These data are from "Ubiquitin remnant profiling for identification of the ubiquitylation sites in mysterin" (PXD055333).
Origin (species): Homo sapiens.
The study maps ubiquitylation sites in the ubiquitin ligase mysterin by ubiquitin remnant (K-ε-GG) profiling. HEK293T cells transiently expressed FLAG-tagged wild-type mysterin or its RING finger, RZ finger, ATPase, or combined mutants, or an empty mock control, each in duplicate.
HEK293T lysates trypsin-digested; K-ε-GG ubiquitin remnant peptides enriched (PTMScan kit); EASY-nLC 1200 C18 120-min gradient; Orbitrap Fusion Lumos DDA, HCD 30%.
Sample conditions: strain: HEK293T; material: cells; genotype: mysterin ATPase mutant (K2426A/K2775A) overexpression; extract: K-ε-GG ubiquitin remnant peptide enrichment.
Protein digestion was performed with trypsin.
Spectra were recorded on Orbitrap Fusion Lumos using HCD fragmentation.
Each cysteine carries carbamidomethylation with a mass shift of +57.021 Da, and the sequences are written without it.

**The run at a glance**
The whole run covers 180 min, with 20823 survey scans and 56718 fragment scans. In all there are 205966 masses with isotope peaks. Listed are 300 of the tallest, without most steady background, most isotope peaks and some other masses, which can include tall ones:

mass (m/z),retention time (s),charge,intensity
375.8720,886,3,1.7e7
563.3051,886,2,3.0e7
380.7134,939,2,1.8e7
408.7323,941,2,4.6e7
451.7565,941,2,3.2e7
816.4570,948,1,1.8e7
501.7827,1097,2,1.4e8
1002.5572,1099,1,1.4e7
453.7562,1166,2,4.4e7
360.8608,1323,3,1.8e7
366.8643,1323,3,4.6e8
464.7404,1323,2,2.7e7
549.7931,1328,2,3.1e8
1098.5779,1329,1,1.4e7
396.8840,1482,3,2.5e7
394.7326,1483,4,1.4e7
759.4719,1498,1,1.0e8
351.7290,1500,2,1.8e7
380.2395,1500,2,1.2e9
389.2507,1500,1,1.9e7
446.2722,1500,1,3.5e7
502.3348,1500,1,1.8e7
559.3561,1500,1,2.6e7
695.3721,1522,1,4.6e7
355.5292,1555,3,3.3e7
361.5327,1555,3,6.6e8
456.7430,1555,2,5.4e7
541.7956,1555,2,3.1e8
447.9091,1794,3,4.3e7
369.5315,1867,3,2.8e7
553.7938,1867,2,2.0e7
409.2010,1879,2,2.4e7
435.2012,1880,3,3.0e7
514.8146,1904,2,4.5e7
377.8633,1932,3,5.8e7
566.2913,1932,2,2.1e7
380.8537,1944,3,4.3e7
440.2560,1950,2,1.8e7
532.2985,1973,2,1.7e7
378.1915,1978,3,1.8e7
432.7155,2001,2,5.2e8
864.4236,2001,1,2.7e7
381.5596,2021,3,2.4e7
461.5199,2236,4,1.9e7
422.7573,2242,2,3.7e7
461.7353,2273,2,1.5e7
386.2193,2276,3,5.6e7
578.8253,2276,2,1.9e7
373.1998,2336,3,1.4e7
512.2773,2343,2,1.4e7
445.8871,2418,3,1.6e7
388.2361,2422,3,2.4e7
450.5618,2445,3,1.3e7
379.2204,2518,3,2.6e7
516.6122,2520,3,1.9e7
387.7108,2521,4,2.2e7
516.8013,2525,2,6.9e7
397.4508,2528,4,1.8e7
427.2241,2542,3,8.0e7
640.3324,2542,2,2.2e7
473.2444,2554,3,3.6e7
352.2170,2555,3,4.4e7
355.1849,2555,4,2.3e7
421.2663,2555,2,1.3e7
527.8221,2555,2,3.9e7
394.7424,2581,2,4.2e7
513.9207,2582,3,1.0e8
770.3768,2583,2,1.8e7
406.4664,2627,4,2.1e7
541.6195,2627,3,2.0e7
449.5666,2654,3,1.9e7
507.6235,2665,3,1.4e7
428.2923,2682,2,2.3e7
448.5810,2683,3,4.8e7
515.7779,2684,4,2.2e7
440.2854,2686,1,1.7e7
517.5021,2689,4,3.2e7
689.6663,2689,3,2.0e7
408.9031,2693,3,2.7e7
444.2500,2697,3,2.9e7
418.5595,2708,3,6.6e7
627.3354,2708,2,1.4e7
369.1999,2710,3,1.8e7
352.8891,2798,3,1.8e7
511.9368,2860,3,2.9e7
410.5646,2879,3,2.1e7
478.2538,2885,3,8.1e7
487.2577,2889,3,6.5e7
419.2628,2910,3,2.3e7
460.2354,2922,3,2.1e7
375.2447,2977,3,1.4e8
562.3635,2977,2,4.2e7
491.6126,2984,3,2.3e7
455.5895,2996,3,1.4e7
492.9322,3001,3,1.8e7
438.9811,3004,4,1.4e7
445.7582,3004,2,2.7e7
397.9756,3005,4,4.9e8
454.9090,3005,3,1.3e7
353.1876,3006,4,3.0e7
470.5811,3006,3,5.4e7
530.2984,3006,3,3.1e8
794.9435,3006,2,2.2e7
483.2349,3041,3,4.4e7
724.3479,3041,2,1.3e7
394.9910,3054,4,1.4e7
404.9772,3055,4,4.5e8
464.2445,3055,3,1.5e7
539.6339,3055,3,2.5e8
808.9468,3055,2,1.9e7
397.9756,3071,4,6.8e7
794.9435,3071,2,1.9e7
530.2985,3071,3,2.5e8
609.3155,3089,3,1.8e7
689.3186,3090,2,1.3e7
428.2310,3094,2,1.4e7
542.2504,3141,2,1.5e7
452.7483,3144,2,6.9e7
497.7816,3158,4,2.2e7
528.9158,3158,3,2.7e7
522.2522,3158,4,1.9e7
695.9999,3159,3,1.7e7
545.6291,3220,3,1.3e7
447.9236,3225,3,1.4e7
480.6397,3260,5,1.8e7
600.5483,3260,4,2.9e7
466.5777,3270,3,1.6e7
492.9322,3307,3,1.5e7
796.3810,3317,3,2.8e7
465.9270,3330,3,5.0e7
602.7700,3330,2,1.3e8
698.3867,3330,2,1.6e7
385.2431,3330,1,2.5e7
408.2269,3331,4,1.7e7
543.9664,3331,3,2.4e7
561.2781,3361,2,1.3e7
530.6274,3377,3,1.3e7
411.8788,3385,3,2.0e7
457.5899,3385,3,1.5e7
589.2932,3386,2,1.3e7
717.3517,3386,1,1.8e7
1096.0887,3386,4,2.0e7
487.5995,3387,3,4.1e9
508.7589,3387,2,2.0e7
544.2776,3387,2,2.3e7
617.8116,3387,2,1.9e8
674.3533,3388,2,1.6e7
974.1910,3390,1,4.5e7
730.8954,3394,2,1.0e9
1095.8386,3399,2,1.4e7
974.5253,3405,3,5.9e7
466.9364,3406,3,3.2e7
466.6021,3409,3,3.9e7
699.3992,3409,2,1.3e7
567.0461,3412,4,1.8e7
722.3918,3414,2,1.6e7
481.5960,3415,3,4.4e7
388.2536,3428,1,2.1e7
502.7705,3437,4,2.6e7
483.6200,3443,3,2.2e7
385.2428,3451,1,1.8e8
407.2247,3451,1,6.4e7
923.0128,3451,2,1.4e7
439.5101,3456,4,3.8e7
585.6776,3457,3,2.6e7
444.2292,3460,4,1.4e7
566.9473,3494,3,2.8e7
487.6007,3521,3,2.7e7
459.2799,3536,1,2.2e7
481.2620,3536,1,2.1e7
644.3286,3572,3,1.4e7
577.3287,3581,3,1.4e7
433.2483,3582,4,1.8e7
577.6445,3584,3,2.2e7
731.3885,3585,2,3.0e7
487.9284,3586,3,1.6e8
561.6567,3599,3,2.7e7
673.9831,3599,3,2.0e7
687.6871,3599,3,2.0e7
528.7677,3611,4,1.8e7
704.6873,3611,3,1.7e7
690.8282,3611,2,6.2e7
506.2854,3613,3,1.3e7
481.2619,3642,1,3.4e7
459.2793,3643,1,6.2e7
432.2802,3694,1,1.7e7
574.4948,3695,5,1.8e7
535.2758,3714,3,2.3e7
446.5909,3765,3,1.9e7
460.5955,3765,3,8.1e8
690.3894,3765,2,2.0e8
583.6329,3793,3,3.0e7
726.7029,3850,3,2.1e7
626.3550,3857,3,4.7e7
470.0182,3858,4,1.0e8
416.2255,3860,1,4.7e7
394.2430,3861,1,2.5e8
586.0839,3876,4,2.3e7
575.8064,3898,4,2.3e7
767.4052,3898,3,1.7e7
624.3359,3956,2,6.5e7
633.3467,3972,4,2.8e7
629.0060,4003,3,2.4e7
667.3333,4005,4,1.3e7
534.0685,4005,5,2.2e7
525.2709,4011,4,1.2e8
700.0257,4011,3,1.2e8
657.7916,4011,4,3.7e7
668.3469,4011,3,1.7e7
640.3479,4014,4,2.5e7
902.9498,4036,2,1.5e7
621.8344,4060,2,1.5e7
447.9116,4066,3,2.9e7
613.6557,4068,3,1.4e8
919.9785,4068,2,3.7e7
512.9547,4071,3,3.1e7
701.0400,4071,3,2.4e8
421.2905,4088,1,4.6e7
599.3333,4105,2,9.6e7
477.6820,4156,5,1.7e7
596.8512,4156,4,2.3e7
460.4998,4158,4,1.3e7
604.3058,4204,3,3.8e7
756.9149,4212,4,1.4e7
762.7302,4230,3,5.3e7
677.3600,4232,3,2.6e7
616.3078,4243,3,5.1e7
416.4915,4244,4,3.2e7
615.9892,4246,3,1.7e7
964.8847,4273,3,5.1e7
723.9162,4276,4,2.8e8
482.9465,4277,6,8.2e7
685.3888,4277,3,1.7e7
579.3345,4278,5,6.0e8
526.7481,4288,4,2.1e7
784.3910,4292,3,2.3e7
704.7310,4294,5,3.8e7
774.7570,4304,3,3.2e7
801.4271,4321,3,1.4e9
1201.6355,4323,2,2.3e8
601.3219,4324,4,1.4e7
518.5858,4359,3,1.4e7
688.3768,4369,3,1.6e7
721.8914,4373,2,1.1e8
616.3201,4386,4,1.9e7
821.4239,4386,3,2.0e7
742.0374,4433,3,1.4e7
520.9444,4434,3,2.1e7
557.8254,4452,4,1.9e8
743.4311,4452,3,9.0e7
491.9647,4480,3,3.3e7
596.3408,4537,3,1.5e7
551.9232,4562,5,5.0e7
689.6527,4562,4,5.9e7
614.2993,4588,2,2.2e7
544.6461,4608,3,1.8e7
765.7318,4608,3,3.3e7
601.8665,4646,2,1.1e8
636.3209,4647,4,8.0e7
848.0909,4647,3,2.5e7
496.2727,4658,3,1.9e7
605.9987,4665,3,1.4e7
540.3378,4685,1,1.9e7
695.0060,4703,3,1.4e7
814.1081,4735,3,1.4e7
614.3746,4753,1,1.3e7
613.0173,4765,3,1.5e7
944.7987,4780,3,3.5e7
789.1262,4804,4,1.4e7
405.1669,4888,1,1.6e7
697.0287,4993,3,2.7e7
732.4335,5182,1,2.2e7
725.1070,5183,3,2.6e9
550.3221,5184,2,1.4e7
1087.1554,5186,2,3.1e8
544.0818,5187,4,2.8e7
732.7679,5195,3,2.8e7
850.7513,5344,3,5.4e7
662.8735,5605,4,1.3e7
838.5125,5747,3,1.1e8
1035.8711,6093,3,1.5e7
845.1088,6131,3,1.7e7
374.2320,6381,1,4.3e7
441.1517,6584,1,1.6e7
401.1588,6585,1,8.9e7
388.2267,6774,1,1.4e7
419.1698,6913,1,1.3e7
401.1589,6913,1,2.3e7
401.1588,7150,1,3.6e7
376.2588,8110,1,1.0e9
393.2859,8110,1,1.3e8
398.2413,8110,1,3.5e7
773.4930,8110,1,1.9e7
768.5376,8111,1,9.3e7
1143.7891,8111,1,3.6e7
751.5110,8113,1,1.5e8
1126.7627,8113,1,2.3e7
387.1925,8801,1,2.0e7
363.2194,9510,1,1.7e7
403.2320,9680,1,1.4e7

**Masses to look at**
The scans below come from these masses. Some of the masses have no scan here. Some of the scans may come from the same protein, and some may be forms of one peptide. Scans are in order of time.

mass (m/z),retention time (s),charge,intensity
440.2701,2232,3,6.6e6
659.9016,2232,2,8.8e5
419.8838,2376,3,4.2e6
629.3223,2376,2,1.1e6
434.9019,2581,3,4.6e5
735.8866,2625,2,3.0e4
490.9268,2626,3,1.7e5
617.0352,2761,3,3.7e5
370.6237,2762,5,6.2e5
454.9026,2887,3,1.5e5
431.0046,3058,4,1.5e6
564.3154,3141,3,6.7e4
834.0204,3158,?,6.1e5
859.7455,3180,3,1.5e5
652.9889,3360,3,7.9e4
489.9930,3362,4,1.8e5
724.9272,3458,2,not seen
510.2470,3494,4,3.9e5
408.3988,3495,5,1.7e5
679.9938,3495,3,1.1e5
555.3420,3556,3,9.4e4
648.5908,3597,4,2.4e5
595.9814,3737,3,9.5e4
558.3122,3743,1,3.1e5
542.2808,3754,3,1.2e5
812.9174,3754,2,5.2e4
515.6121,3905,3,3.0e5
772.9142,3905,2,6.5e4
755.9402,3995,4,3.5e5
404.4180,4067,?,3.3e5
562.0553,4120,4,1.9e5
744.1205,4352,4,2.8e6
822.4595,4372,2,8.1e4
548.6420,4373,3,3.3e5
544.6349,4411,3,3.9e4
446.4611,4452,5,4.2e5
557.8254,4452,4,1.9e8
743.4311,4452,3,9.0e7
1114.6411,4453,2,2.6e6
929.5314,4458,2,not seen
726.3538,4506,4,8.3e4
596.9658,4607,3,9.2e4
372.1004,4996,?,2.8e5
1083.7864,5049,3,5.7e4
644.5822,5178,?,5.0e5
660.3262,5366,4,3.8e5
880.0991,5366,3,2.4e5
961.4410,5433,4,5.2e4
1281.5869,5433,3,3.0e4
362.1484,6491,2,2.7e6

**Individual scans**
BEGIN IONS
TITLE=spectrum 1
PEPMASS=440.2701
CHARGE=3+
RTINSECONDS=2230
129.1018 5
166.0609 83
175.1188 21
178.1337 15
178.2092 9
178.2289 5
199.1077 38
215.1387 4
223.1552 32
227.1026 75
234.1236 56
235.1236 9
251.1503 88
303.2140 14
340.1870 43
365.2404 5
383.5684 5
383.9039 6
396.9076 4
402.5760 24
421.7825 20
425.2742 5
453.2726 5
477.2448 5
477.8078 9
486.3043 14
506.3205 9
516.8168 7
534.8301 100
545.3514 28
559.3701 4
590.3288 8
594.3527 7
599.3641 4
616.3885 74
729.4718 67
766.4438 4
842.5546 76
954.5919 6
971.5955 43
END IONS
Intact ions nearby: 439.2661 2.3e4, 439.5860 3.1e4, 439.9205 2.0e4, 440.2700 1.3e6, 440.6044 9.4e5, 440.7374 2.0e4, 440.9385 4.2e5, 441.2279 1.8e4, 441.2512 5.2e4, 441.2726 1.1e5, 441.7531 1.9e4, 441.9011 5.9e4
Best hit: IHPELLAK(gg)KR, probability 98%
Peaks accounted for: y8²⁺ at 534.83; b2 at 251.15; y6 at 842.55; PE internal at 227.10; y4 at 616.39; y5 at 729.47; PEL internal at 340.19; y7 at 971.60; PE-CO internal at 199.11; a2 at 223.16; y3 at 545.35; y9³⁺ at 402.58; y1 at 175.12; y6²⁺ at 421.78; y2 at 303.21; y7²⁺ at 486.30; b5 at 590.33; y9-H2O²⁺ at 594.35; b4 at 477.24; PELL internal at 453.27; y5²⁺ at 365.24; y4-NH3 at 599.36; PELLAK(gg) internal at 766.44

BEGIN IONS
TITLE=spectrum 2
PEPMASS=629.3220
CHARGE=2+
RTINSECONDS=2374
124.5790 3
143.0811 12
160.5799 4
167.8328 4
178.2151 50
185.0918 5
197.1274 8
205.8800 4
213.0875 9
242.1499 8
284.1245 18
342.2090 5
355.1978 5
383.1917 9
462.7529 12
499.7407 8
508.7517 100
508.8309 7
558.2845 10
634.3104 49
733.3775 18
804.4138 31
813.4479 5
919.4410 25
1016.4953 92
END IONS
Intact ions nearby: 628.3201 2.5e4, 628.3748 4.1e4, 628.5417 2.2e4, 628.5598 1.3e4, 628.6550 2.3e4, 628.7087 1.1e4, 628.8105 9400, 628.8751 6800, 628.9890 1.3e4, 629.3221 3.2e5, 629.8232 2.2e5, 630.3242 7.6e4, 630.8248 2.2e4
Best hit: AAVPDAVGK(gg)CR, probability 99%
Peaks accounted for: y8²⁺ at 508.75; y8 at 1016.50; y4 at 634.31; y6 at 804.41; y7 at 919.44; y5 at 733.38; PDA internal at 284.12; b2 at 143.08; y9²⁺ at 558.28; PD internal at 213.09; AVPD internal at 383.19; y8-H2O²⁺ at 499.74; b3 at 242.15; VP internal at 197.13; PD-CO internal at 185.09

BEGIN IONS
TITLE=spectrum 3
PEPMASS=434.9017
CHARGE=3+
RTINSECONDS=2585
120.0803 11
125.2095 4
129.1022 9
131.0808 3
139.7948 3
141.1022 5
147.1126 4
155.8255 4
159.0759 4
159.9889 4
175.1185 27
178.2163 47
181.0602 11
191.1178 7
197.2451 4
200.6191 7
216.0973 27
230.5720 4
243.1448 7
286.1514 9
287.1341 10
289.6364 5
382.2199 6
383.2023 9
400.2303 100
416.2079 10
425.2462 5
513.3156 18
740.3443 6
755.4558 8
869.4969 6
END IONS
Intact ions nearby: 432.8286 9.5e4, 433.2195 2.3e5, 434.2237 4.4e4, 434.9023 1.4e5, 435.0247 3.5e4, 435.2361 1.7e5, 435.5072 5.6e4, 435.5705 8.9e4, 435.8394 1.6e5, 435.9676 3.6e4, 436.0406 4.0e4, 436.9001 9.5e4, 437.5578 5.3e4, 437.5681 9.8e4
Best hit: SQAFNK(gg)LPQR, probability 99%
Peaks accounted for: y3 at 400.23; y1 at 175.12; b2 at 216.10; y4 at 513.32; immonium F at 120.08; b3 at 287.13; y2-NH3 at 286.15; y3-NH3 at 383.20; y5 at 755.46; y3²⁺ at 200.62; y6 at 869.50; y3-H2O at 382.22

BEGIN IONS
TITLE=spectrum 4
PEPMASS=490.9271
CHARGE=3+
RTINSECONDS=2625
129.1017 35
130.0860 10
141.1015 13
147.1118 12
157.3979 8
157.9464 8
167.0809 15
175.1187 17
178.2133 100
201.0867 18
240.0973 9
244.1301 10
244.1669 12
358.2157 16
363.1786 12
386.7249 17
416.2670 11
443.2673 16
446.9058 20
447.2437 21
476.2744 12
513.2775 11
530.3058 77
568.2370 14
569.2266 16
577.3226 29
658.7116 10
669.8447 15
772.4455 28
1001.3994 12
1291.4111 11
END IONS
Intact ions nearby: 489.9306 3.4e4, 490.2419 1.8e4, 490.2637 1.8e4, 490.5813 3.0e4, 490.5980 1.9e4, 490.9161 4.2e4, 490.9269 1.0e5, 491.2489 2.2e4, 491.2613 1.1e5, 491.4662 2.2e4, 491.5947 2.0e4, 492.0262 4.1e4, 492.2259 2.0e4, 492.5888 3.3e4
Best hit: QEAEQLK(gg)NQIR, probability 99%
Peaks accounted for: y4 at 530.31; y5 at 772.45; y1 at 175.12; y5²⁺ at 386.72; b5-NH3 at 569.23; y6²⁺ at 443.27; b5-H2O at 568.24; y4-NH3 at 513.28; y3 at 416.27; b2-H2O at 240.10

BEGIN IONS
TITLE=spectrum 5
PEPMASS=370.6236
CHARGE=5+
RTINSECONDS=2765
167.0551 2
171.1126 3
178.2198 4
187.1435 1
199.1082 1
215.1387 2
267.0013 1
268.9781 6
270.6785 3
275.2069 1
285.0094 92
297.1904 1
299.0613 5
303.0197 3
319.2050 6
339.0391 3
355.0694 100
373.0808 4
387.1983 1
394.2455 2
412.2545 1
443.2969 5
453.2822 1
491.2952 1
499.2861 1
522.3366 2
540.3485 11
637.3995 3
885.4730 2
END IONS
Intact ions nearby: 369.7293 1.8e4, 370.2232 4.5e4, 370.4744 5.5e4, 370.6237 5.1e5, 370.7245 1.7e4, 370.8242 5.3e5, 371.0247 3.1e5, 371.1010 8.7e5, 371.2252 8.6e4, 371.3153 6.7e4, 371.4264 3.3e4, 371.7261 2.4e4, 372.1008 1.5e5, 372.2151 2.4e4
Best hit: GSK(gg)GKLEAIITPPPAKK, probability 80%; or GSKGK(gg)LEAIITPPPAKK, probability 10%
Too few site-determining ions to place the modification firmly.
Peaks accounted for (top candidate): y5 at 540.35; y6²⁺ at 319.21; y4 at 443.30; y6 at 637.40; y5²⁺ at 270.68; b8 at 885.47; y2 at 275.21; b3 at 387.20

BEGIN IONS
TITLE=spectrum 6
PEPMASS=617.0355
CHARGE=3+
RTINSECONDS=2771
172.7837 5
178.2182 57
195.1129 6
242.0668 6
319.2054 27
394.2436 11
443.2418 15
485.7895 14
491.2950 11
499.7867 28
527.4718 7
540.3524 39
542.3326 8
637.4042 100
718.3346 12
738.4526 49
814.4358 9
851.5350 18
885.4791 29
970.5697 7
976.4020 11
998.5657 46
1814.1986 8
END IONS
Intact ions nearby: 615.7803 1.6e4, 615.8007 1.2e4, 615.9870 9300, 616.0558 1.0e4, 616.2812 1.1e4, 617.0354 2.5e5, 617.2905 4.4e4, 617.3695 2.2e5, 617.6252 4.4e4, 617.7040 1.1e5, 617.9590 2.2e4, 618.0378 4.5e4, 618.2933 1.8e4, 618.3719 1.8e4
Best hit: GSK(gg)GKLEAIITPPPAKK, probability 60%; or GSKGK(gg)LEAIITPPPAKK, probability 30%
Too few site-determining ions to place the modification firmly.
Peaks accounted for (top candidate): y6 at 637.40; y7 at 738.45; b9 at 998.57; y5 at 540.35; b8 at 885.48; b9²⁺ at 499.79; y6²⁺ at 319.21; y8 at 851.54; b8²⁺ at 443.24; PPPAK internal at 491.30; PPAK internal at 394.24; b7 at 814.44; a9 at 970.57; PP internal at 195.11

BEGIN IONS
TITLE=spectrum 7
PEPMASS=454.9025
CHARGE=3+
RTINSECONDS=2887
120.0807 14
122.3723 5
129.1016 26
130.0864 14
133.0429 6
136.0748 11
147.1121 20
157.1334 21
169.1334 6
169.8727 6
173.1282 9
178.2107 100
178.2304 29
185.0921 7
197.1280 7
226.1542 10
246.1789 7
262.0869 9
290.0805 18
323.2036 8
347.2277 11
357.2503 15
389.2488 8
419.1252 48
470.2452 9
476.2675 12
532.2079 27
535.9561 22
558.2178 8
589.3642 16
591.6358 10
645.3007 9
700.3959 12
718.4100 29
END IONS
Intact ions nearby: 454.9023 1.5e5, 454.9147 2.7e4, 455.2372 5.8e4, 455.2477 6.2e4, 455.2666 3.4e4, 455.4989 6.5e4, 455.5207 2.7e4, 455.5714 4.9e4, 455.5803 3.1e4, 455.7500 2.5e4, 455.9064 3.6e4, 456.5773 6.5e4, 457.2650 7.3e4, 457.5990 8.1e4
Best hit: CEELLEK(gg)TVK, probability 99%
Peaks accounted for: b3 at 419.13; y5 at 718.41; b4 at 532.21; y1-H2O at 129.10; y1 at 147.11; b2 at 290.08; y4 at 589.36; y1-NH3 at 130.09; y5-H2O at 700.40; y3 at 347.23; b5 at 645.30; a2 at 262.09; y2 at 246.18; a1 at 133.04

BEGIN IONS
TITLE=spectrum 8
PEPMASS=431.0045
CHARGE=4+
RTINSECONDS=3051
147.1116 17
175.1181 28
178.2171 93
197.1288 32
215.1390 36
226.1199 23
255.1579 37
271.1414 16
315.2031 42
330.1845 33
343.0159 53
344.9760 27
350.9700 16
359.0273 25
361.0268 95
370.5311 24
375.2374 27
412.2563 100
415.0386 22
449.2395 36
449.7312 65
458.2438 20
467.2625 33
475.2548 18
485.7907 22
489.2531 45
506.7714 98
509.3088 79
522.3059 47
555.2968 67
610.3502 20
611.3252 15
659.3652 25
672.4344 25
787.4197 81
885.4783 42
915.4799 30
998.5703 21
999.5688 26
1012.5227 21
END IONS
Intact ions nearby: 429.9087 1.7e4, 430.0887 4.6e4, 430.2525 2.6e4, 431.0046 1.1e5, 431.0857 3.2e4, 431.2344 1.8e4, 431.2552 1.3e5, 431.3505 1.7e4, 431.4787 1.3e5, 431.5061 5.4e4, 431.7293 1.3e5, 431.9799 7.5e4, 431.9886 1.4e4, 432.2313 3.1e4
Best hit: GSKGK(gg)LEAIITPPPAK, probability 45%; or GSK(gg)GKLEAIITPPPAK, probability 45%
Too few site-determining ions to place the modification firmly.
Peaks accounted for (top candidate): y4 at 412.26; y5 at 509.31; b8 at 885.48; y3 at 315.20; y5²⁺ at 255.16; b9+i at 999.57; b9 at 998.57; y6 at 610.35; y1 at 147.11

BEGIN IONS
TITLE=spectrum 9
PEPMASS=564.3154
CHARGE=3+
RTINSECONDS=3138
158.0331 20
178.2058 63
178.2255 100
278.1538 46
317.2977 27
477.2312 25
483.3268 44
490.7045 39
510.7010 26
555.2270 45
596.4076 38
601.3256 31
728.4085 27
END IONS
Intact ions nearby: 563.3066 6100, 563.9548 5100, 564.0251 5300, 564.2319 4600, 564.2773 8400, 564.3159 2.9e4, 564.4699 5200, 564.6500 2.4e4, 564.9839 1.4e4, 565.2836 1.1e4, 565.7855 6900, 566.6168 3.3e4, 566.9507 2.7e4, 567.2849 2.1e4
Best hit: KAAVLIFANK(gg)QDMK, probability 55%
Peaks accounted for: y2 at 278.15; b5 at 483.33; b6 at 596.41

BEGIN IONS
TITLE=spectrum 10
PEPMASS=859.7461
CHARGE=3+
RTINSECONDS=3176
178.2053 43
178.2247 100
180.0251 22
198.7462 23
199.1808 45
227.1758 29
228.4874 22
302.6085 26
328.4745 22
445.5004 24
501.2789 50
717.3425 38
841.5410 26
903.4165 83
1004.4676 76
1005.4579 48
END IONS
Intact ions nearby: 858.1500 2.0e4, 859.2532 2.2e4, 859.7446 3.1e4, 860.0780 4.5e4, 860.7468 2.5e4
Best hit: IISANGCK(gg)VDNSSLTGESEPQTR, probability 60%
Peaks accounted for: y8 at 903.42; y9 at 1004.47; y4 at 501.28; a2 at 199.18; b2 at 227.18

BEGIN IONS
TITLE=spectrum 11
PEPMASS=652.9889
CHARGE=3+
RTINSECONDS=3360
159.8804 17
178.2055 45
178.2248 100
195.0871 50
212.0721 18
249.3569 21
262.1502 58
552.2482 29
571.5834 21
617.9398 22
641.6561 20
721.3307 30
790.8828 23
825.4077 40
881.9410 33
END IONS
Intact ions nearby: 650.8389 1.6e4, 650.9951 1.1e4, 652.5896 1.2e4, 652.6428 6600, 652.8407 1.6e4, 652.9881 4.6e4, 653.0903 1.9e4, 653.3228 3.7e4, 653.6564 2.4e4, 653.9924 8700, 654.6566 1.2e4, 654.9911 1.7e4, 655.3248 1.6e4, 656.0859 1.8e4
Best hit: GHLAK(gg)IYAMHWGTDSR, probability 90%
Peaks accounted for: y2 at 262.15; b2 at 195.09; y13²⁺ at 825.41; y14²⁺ at 881.94; y6 at 721.33; b13²⁺ at 790.88

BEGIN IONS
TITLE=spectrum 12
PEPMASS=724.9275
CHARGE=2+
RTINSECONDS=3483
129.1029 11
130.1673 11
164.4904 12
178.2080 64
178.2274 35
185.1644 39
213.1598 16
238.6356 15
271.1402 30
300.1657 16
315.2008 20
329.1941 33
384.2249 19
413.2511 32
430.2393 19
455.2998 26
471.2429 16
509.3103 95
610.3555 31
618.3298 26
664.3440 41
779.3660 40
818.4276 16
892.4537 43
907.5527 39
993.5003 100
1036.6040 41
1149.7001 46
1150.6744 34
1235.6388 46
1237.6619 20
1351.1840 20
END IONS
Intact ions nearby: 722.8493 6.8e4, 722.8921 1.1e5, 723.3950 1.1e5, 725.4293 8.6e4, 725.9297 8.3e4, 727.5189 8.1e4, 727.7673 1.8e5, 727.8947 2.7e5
Best hit: GK(gg)LEAIITPPPAK, probability 99%
Peaks accounted for: y5 at 509.31; y11 at 1149.70; y10 at 1036.60; y9 at 907.55; b3 at 413.25; y6 at 610.36; y3 at 315.20; b2 at 300.17; y1-H2O at 129.10

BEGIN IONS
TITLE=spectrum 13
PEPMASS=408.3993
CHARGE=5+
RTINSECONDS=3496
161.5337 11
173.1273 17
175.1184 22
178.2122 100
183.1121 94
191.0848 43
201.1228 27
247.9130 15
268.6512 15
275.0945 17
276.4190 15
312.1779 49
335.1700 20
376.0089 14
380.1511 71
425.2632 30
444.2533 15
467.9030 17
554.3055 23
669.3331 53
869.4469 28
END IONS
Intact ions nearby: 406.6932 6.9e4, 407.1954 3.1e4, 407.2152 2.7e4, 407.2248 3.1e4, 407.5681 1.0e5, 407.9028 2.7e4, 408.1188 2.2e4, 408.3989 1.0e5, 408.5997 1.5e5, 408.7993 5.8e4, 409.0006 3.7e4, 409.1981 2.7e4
Best hit: EVSMDDHK(gg)LSLDELHR, probability 90%
Peaks accounted for: y5 at 669.33; y2 at 312.18; y3 at 425.26; y7 at 869.45; a2 at 201.12; y4 at 554.31; y1 at 175.12; y5²⁺ at 335.17; y4-H2O²⁺ at 268.65

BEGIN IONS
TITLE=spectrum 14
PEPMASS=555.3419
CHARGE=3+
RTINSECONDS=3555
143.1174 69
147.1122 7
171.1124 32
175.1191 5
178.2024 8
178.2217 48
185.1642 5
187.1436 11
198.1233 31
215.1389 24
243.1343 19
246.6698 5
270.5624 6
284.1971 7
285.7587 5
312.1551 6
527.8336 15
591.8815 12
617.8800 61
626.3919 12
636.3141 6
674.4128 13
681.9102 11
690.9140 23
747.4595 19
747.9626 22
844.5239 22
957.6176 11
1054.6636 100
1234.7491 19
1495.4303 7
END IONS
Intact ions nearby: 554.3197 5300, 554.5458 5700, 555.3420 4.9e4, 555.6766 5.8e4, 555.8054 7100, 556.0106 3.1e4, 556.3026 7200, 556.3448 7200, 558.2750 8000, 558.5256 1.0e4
Best hit: no confident match

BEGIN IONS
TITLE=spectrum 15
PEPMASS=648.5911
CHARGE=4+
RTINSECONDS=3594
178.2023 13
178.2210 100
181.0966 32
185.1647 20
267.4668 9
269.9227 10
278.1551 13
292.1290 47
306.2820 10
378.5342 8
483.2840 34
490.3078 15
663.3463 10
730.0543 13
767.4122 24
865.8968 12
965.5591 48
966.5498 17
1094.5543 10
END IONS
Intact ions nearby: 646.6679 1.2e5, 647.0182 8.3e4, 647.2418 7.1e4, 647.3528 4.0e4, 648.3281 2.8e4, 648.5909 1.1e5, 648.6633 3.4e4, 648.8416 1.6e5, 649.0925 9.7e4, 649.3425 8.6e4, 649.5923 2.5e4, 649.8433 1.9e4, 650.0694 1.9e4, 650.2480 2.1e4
Best hit: YQLSIHK(gg)NPNTSEPQHLLVMK, probability 60%
Peaks accounted for: y8 at 965.56; b2 at 292.13; y8²⁺ at 483.28; y19³⁺ at 767.41; y4 at 490.31; y2 at 278.16

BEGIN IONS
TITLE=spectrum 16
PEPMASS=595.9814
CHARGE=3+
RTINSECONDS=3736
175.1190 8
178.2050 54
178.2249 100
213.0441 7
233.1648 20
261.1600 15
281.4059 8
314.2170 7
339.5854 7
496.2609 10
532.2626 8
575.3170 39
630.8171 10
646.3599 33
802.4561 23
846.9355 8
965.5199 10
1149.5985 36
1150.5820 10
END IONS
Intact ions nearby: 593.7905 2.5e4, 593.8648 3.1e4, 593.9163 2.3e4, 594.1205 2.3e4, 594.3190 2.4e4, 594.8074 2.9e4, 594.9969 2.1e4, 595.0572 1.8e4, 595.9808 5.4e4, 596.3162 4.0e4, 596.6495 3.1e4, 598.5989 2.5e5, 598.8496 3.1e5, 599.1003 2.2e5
Best hit: IFFTQPSYGVAASK(gg)R, probability 99%
Peaks accounted for: y4 at 575.32; y10 at 1149.60; y5 at 646.36; y7 at 802.46; a2 at 233.16; b2 at 261.16; y11-NH3²⁺ at 630.82; y8 at 965.52; y1 at 175.12

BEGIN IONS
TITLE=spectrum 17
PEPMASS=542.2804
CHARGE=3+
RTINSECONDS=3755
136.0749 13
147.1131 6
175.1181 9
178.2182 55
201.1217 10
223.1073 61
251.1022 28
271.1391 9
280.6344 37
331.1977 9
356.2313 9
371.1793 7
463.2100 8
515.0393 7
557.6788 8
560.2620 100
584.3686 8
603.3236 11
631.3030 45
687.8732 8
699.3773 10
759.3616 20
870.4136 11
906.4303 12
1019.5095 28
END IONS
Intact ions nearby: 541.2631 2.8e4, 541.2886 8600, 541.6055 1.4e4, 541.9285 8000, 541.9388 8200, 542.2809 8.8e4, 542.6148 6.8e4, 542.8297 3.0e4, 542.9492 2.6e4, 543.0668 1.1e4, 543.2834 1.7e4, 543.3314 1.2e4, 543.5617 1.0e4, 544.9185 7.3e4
Best hit: SYIK(gg)LFQAPCQR, probability 99%
Peaks accounted for: y4 at 560.26; a2 at 223.11; y5 at 631.30; y4²⁺ at 280.63; y8 at 1019.51; b2 at 251.10; y6 at 759.36; immonium Y at 136.07; y7 at 906.43; y1 at 175.12; IK(gg) internal at 356.23; y10²⁺ at 687.87; y3 at 463.21

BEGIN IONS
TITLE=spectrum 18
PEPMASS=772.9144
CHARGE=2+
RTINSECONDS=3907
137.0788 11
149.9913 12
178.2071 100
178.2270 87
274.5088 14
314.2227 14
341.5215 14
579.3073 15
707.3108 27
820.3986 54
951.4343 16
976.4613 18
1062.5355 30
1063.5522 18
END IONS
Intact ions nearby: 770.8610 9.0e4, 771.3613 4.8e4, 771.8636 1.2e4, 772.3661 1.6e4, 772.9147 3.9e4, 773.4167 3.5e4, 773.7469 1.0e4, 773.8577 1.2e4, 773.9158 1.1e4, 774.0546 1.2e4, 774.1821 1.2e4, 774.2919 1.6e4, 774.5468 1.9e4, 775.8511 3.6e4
Best hit: LGLAQK(gg)LMDQASR, probability 90%
Peaks accounted for: y7 at 820.40; y8 at 1062.54; y6 at 707.31

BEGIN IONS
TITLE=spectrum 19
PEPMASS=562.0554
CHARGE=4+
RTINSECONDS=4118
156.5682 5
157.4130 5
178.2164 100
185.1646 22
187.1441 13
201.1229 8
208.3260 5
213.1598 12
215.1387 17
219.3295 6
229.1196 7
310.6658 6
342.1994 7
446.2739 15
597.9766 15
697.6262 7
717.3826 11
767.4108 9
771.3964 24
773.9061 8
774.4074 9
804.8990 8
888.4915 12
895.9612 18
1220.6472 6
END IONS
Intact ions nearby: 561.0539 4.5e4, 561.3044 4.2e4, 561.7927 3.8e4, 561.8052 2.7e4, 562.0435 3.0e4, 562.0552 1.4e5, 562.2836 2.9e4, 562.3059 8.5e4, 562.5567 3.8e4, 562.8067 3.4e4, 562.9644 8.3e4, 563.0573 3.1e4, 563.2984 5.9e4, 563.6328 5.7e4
Best hit: IVEIPFNSTNK(gg)YQLSIHK, probability 90%
Peaks accounted for: a2 at 185.16; y14²⁺ at 895.96; b2 at 213.16; y7 at 888.49; y12²⁺+i at 774.41; y12²⁺ at 773.91; b3 at 342.20

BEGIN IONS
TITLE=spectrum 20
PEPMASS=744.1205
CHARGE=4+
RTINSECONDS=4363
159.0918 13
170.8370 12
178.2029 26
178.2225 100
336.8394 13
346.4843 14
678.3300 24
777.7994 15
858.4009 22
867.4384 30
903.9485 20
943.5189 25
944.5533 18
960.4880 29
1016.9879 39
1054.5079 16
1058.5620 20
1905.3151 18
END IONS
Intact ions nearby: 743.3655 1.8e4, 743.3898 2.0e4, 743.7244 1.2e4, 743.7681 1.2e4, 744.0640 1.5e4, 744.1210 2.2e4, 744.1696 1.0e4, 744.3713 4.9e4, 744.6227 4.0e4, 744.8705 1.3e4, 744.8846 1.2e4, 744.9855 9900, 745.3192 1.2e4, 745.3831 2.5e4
Best hit: FVIHCNSPVWGADK(gg)CEELLEKTVK, probability 30%; or FVIHCNSPVWGADKCEELLEK(gg)TVK, probability 25%; or FVIHCNSPVWGADKCEELLEKTVK(gg), probability 5%
Too few site-determining ions to place the modification firmly.
Peaks accounted for (top candidate): y14²⁺ at 867.44; y15²⁺ at 960.49; b7 at 858.40; b9 at 1054.51; immonium W at 159.09

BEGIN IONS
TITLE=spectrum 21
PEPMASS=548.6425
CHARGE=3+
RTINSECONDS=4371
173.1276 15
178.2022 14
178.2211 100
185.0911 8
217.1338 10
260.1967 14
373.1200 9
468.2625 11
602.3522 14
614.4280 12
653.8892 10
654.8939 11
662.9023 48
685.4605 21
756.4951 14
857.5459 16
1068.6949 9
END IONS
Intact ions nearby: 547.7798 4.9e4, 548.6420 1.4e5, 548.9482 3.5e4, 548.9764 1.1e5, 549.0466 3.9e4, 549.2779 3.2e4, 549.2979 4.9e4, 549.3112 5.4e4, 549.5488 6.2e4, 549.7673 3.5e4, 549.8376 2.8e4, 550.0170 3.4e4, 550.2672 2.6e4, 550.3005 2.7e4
Best hit: N(deam)GFPK(gg)QTAAQLILK, probability 90%
Peaks accounted for: y11²⁺ at 662.90; y6 at 685.46; y8 at 857.55; y2 at 260.20; y7 at 756.50; y5 at 614.43; y11-H2O²⁺ at 653.89

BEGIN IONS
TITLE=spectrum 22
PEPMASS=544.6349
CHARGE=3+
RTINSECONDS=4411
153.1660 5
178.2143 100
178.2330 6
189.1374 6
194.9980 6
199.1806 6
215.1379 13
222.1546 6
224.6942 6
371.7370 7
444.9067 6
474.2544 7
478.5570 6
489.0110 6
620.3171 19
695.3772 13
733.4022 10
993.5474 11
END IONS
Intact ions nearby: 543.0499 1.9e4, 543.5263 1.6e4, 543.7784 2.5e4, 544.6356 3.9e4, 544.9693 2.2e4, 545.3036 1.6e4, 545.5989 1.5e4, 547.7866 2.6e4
Best hit: ELPGK(gg)FLLGYQPR, probability 90%
Peaks accounted for: y5 at 620.32; y11²⁺ at 695.38; a2 at 215.14; y8 at 993.55; y6 at 733.40

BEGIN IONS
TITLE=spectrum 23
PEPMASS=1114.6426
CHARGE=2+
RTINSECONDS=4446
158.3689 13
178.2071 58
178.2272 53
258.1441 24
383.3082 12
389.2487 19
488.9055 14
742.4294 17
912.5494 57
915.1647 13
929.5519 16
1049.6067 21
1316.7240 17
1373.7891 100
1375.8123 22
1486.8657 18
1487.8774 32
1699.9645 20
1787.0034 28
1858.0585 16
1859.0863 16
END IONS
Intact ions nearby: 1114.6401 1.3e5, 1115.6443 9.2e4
Best hit: GVTIASGGVLPNIHPELLAK(gg)K, probability 85%
Peaks accounted for: y11 at 1373.79; y7 at 912.55; y12+i at 1487.88; y16 at 1787.00; b3 at 258.14; y8 at 1049.61; y15 at 1699.96; y2 at 389.25; y12 at 1486.87; b14 at 1316.72; y17 at 1858.06

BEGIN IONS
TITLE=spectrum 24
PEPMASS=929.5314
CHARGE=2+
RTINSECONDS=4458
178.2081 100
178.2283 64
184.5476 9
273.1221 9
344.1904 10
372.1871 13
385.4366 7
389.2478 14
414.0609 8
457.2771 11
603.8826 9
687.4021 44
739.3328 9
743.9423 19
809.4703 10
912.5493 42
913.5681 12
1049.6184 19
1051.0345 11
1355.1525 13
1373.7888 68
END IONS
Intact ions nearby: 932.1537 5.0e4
Compared with scan 23, this peptide measures about 370.22 Da lighter. Recurring here: that scan's y2, y7, y8 and y11.
Best hit: ASGGVLPNIHPELLAK(gg)K, probability 80%; or ASGGVLPNIHPELLAKK(gg), probability 10%
Too few site-determining ions to place the modification firmly.
Peaks accounted for (top candidate): y11 at 1373.79; y11²⁺ at 687.40; y7 at 912.55; y8 at 1049.62; y12²⁺ at 743.94; y2 at 389.25; b5 at 372.19; a5 at 344.19; b4 at 273.12

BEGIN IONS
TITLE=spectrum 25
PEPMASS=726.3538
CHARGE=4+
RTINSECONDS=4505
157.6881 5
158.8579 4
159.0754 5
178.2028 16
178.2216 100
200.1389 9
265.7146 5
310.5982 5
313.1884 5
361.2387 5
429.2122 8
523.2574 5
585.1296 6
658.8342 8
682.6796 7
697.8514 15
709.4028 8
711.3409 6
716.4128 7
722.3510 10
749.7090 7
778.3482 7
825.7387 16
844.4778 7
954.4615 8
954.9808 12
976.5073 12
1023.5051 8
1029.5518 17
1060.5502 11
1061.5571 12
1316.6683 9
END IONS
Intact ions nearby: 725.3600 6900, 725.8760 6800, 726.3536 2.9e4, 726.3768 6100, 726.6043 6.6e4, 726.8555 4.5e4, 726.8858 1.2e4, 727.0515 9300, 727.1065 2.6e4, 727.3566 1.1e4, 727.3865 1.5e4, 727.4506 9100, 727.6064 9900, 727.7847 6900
Best hit: DAK(gg)ACVVHGSDLKDMTSEQLDDILK, probability 55%
Peaks accounted for: y9+i at 1061.56; y9 at 1060.55; y17²⁺ at 954.46; b3 at 429.21; y6 at 716.41; y7 at 844.48; a2 at 159.08

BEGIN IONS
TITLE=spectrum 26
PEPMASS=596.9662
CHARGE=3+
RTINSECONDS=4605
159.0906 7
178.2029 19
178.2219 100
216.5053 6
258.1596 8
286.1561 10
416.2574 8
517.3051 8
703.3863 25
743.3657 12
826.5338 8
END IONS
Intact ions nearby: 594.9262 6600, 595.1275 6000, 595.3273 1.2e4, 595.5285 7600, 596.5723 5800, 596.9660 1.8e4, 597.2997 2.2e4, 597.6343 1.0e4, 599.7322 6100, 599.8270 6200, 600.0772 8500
Best hit: VWQWDEK(gg)WTQLR, probability 90%
Peaks accounted for: y5 at 703.39; y10-H2O²⁺ at 743.37; b2 at 286.16; y4 at 517.31; y3 at 416.26; a2 at 258.16; immonium W at 159.09

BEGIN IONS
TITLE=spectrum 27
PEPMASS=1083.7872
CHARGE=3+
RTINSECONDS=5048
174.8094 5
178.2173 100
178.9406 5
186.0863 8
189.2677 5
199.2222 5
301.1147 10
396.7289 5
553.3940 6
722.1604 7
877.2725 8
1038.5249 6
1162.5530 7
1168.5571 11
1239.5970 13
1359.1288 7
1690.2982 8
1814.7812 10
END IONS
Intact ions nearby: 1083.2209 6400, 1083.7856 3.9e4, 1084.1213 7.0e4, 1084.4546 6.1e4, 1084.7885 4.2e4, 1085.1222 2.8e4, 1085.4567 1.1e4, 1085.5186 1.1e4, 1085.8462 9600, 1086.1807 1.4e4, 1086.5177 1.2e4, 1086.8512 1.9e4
Best hit: NADMSEDMQQDAVDCATQAMEK(gg)YNIEK, probability 60%
Peaks accounted for: y9 at 1239.60; y8 at 1168.56; b3 at 301.11; y14 at 1814.78; b2 at 186.09; b8-NH3 at 877.27

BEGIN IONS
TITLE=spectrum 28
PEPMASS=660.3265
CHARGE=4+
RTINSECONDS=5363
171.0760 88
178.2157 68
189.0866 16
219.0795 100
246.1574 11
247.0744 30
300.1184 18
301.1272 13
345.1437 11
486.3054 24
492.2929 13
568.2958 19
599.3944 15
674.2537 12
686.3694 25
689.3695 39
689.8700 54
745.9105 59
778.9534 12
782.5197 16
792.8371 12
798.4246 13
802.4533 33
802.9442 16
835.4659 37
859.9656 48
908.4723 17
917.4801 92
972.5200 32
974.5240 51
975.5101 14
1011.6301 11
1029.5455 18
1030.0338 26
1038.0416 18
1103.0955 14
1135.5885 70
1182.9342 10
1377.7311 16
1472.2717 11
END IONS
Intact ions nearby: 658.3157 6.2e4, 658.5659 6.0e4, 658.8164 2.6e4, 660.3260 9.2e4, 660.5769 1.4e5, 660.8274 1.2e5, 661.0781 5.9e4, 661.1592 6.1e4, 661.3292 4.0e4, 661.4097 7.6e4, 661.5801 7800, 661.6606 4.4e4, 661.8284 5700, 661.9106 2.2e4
Best hit: DMTSEQLDDILK(gg)YHTEIVFAR, probability 99%
Peaks accounted for: a2 at 219.08; y14²⁺ at 917.48; TS-H2O internal at 171.08; y9 at 1135.59; y11²⁺ at 745.91; y10²⁺+i at 689.87; y13²⁺ at 859.97; y10²⁺ at 689.37; y7 at 835.47; y12²⁺ at 802.45; y8 at 972.52; b2 at 247.07; y9²⁺ at 568.30; y16²⁺ at 1038.04; y16-NH3²⁺ at 1029.55; y14-H2O²⁺ at 908.47; y10 at 1377.73; TS internal at 189.09; y4 at 492.29; YH internal at 301.13; b6-H2O at 674.25; y2 at 246.16

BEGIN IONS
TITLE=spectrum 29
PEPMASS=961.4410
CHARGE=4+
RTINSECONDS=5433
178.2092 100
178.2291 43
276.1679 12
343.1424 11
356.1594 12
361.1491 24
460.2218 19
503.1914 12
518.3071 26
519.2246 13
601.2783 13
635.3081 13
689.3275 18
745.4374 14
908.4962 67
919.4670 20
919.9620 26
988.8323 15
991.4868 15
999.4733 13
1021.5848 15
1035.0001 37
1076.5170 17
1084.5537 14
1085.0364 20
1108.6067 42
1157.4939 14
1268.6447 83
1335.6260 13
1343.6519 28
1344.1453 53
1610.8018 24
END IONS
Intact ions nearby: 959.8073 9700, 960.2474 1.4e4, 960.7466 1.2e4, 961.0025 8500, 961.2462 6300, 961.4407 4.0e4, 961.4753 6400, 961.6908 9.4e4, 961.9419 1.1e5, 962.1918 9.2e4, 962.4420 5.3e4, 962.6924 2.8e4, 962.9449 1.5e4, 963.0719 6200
Best hit: SSWVMTCAYAPSGNYVACGGLDNICSIYNLK(gg)TR, probability 90%
Peaks accounted for: y9 at 1268.64; y6 at 908.50; y23²⁺+i at 1344.15; y8 at 1108.61; y17²⁺ at 1035.00; y23²⁺ at 1343.65; y15²⁺+i at 919.96; y3 at 518.31; y12 at 1610.80; b3 at 361.15; y15²⁺ at 919.47; b4 at 460.22; y7 at 1021.58; y5 at 745.44; b10 at 1157.49; y18²⁺ at 1084.55; y16²⁺ at 999.47; PSGNY internal at 519.22; PSGN internal at 356.16; y2 at 276.17; DNIC internal at 503.19; b3-H2O at 343.14

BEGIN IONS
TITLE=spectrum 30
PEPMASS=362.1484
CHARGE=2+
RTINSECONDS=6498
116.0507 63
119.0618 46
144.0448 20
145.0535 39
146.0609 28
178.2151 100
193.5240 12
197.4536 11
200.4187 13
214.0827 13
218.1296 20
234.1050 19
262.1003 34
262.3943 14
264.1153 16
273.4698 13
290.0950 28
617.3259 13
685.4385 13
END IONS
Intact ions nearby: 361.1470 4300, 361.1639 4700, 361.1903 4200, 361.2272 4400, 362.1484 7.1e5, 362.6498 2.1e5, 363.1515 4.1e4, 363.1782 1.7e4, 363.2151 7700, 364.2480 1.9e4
Best hit: no peptide assigned

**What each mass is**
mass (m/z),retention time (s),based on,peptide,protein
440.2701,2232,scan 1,IHPELLAK(gg)KR,MACROH2A1 (or a close relative)
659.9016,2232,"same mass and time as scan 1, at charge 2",IHPELLAK(gg)KR,MACROH2A1 (or a close relative)
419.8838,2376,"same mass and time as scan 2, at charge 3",AAVPDAVGK(gg)CR,ATP1A1 (or a close relative)
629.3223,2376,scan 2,AAVPDAVGK(gg)CR,ATP1A1 (or a close relative)
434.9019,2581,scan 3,SQAFNK(gg)LPQR,UBIAD1
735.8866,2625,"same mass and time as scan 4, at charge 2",QEAEQLK(gg)NQIR,GNB1
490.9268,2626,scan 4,QEAEQLK(gg)NQIR,GNB1
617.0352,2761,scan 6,GSK(gg)GKLEAIITPPPAKK (site uncertain),MACROH2A1
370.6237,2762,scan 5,GSK(gg)GKLEAIITPPPAKK (site uncertain),MACROH2A1
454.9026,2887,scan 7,CEELLEK(gg)TVK,MACROH2A1
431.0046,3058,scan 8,GSKGK(gg)LEAIITPPPAK (site uncertain),MACROH2A1
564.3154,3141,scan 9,KAAVLIFANK(gg)QDMK (uncertain),"ARL5B, if the peptide is right"
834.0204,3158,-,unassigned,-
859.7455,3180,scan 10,IISANGCK(gg)VDNSSLTGESEPQTR (uncertain),"ATP1A1, if the peptide is right"
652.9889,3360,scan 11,GHLAK(gg)IYAMHWGTDSR,GNB1 (or a close relative)
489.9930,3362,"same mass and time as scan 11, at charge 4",GHLAK(gg)IYAMHWGTDSR,GNB1 (or a close relative)
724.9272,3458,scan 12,GK(gg)LEAIITPPPAK,MACROH2A1
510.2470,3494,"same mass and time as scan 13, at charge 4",EVSMDDHK(gg)LSLDELHR,ATP1A1
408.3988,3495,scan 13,EVSMDDHK(gg)LSLDELHR,ATP1A1
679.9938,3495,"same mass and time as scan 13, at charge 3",EVSMDDHK(gg)LSLDELHR,ATP1A1
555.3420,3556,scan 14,unassigned,-
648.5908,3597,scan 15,YQLSIHK(gg)NPNTSEPQHLLVMK (uncertain),"ATP1A1, if the peptide is right"
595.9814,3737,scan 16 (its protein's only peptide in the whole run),IFFTQPSYGVAASK(gg)R,RNFT1 (rests on one peptide)
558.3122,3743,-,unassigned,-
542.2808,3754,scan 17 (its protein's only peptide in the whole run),SYIK(gg)LFQAPCQR,MED27 (rests on one peptide)
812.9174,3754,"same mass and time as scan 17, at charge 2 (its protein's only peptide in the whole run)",SYIK(gg)LFQAPCQR,MED27 (rests on one peptide)
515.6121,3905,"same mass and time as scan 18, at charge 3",LGLAQK(gg)LMDQASR,NAA10 (or a close relative)
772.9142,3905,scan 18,LGLAQK(gg)LMDQASR,NAA10 (or a close relative)
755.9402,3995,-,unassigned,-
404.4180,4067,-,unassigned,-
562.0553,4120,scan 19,IVEIPFNSTNK(gg)YQLSIHK,ATP1A1
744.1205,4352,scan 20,FVIHCNSPVWGADK(gg)CEELLEKTVK (only a guess),"MACROH2A1, if the peptide is right"
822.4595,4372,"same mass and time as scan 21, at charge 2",N(deam)GFPK(gg)QTAAQLILK,MACROH2A1
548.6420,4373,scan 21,N(deam)GFPK(gg)QTAAQLILK,MACROH2A1
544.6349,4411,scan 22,ELPGK(gg)FLLGYQPR,SUPT6H
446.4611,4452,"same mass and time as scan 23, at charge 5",GVTIASGGVLPNIHPELLAK(gg)K,MACROH2A1
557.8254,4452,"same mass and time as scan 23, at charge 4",GVTIASGGVLPNIHPELLAK(gg)K,MACROH2A1
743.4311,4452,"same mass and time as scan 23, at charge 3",GVTIASGGVLPNIHPELLAK(gg)K,MACROH2A1
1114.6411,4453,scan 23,GVTIASGGVLPNIHPELLAK(gg)K,MACROH2A1
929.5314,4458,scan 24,ASGGVLPNIHPELLAK(gg)K (site uncertain),MACROH2A1
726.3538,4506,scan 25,DAK(gg)ACVVHGSDLKDMTSEQLDDILK (uncertain),"ATP1A1, if the peptide is right"
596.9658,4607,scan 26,VWQWDEK(gg)WTQLR,SUPT6H
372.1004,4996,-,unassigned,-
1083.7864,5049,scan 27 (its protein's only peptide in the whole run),NADMSEDMQQDAVDCATQAMEK(gg)YNIEK (uncertain),"DYNLL2, if the peptide is right (rests on one peptide)"
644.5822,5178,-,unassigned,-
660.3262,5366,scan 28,DMTSEQLDDILK(gg)YHTEIVFAR,ATP1A1
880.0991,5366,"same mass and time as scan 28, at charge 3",DMTSEQLDDILK(gg)YHTEIVFAR,ATP1A1
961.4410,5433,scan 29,SSWVMTCAYAPSGNYVACGGLDNICSIYNLK(gg)TR,GNB1 (or a close relative)
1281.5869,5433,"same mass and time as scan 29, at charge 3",SSWVMTCAYAPSGNYVACGGLDNICSIYNLK(gg)TR,GNB1 (or a close relative)
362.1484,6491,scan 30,unassigned,-

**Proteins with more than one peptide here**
- Scans 1, 5, 6, 7, 8, 12, 21, 23 and 24: 8 peptides of Core histone macro-H2A.1 (MACROH2A1, O75367). These scans cover residues 97-135, 283-292 and 316-329 of its 369 residues. 1 of the peptides could also come from a close relative. Scan 20 may belong here too.
- Scans 2, 13, 19 and 28: 4 peptides of Sodium/potassium-transporting ATPase subunit alpha-1 (ATP1A1, P05023). These scans cover residues 38-53, 477-494, 597-607 and 672-692 of its 1023 residues. 1 of the peptides could also come from a close relative. Scans 10, 15 and 25 may belong here too.
- Scans 4, 11 and 29: 3 peptides of Guanine nucleotide-binding protein G(I)/G(S)/G(T) subunit beta-1 (GNB1, P62873). These scans cover residues 9-19, 53-68 and 97-129 of its 340 residues. 2 of the peptides could also come from a close relative.
- Scans 22 and 26: 2 peptides of Transcription elongation factor SPT6 (SUPT6H, Q7KZ85). These scans cover residues 396-407 and 1467-1479 of its 1726 residues.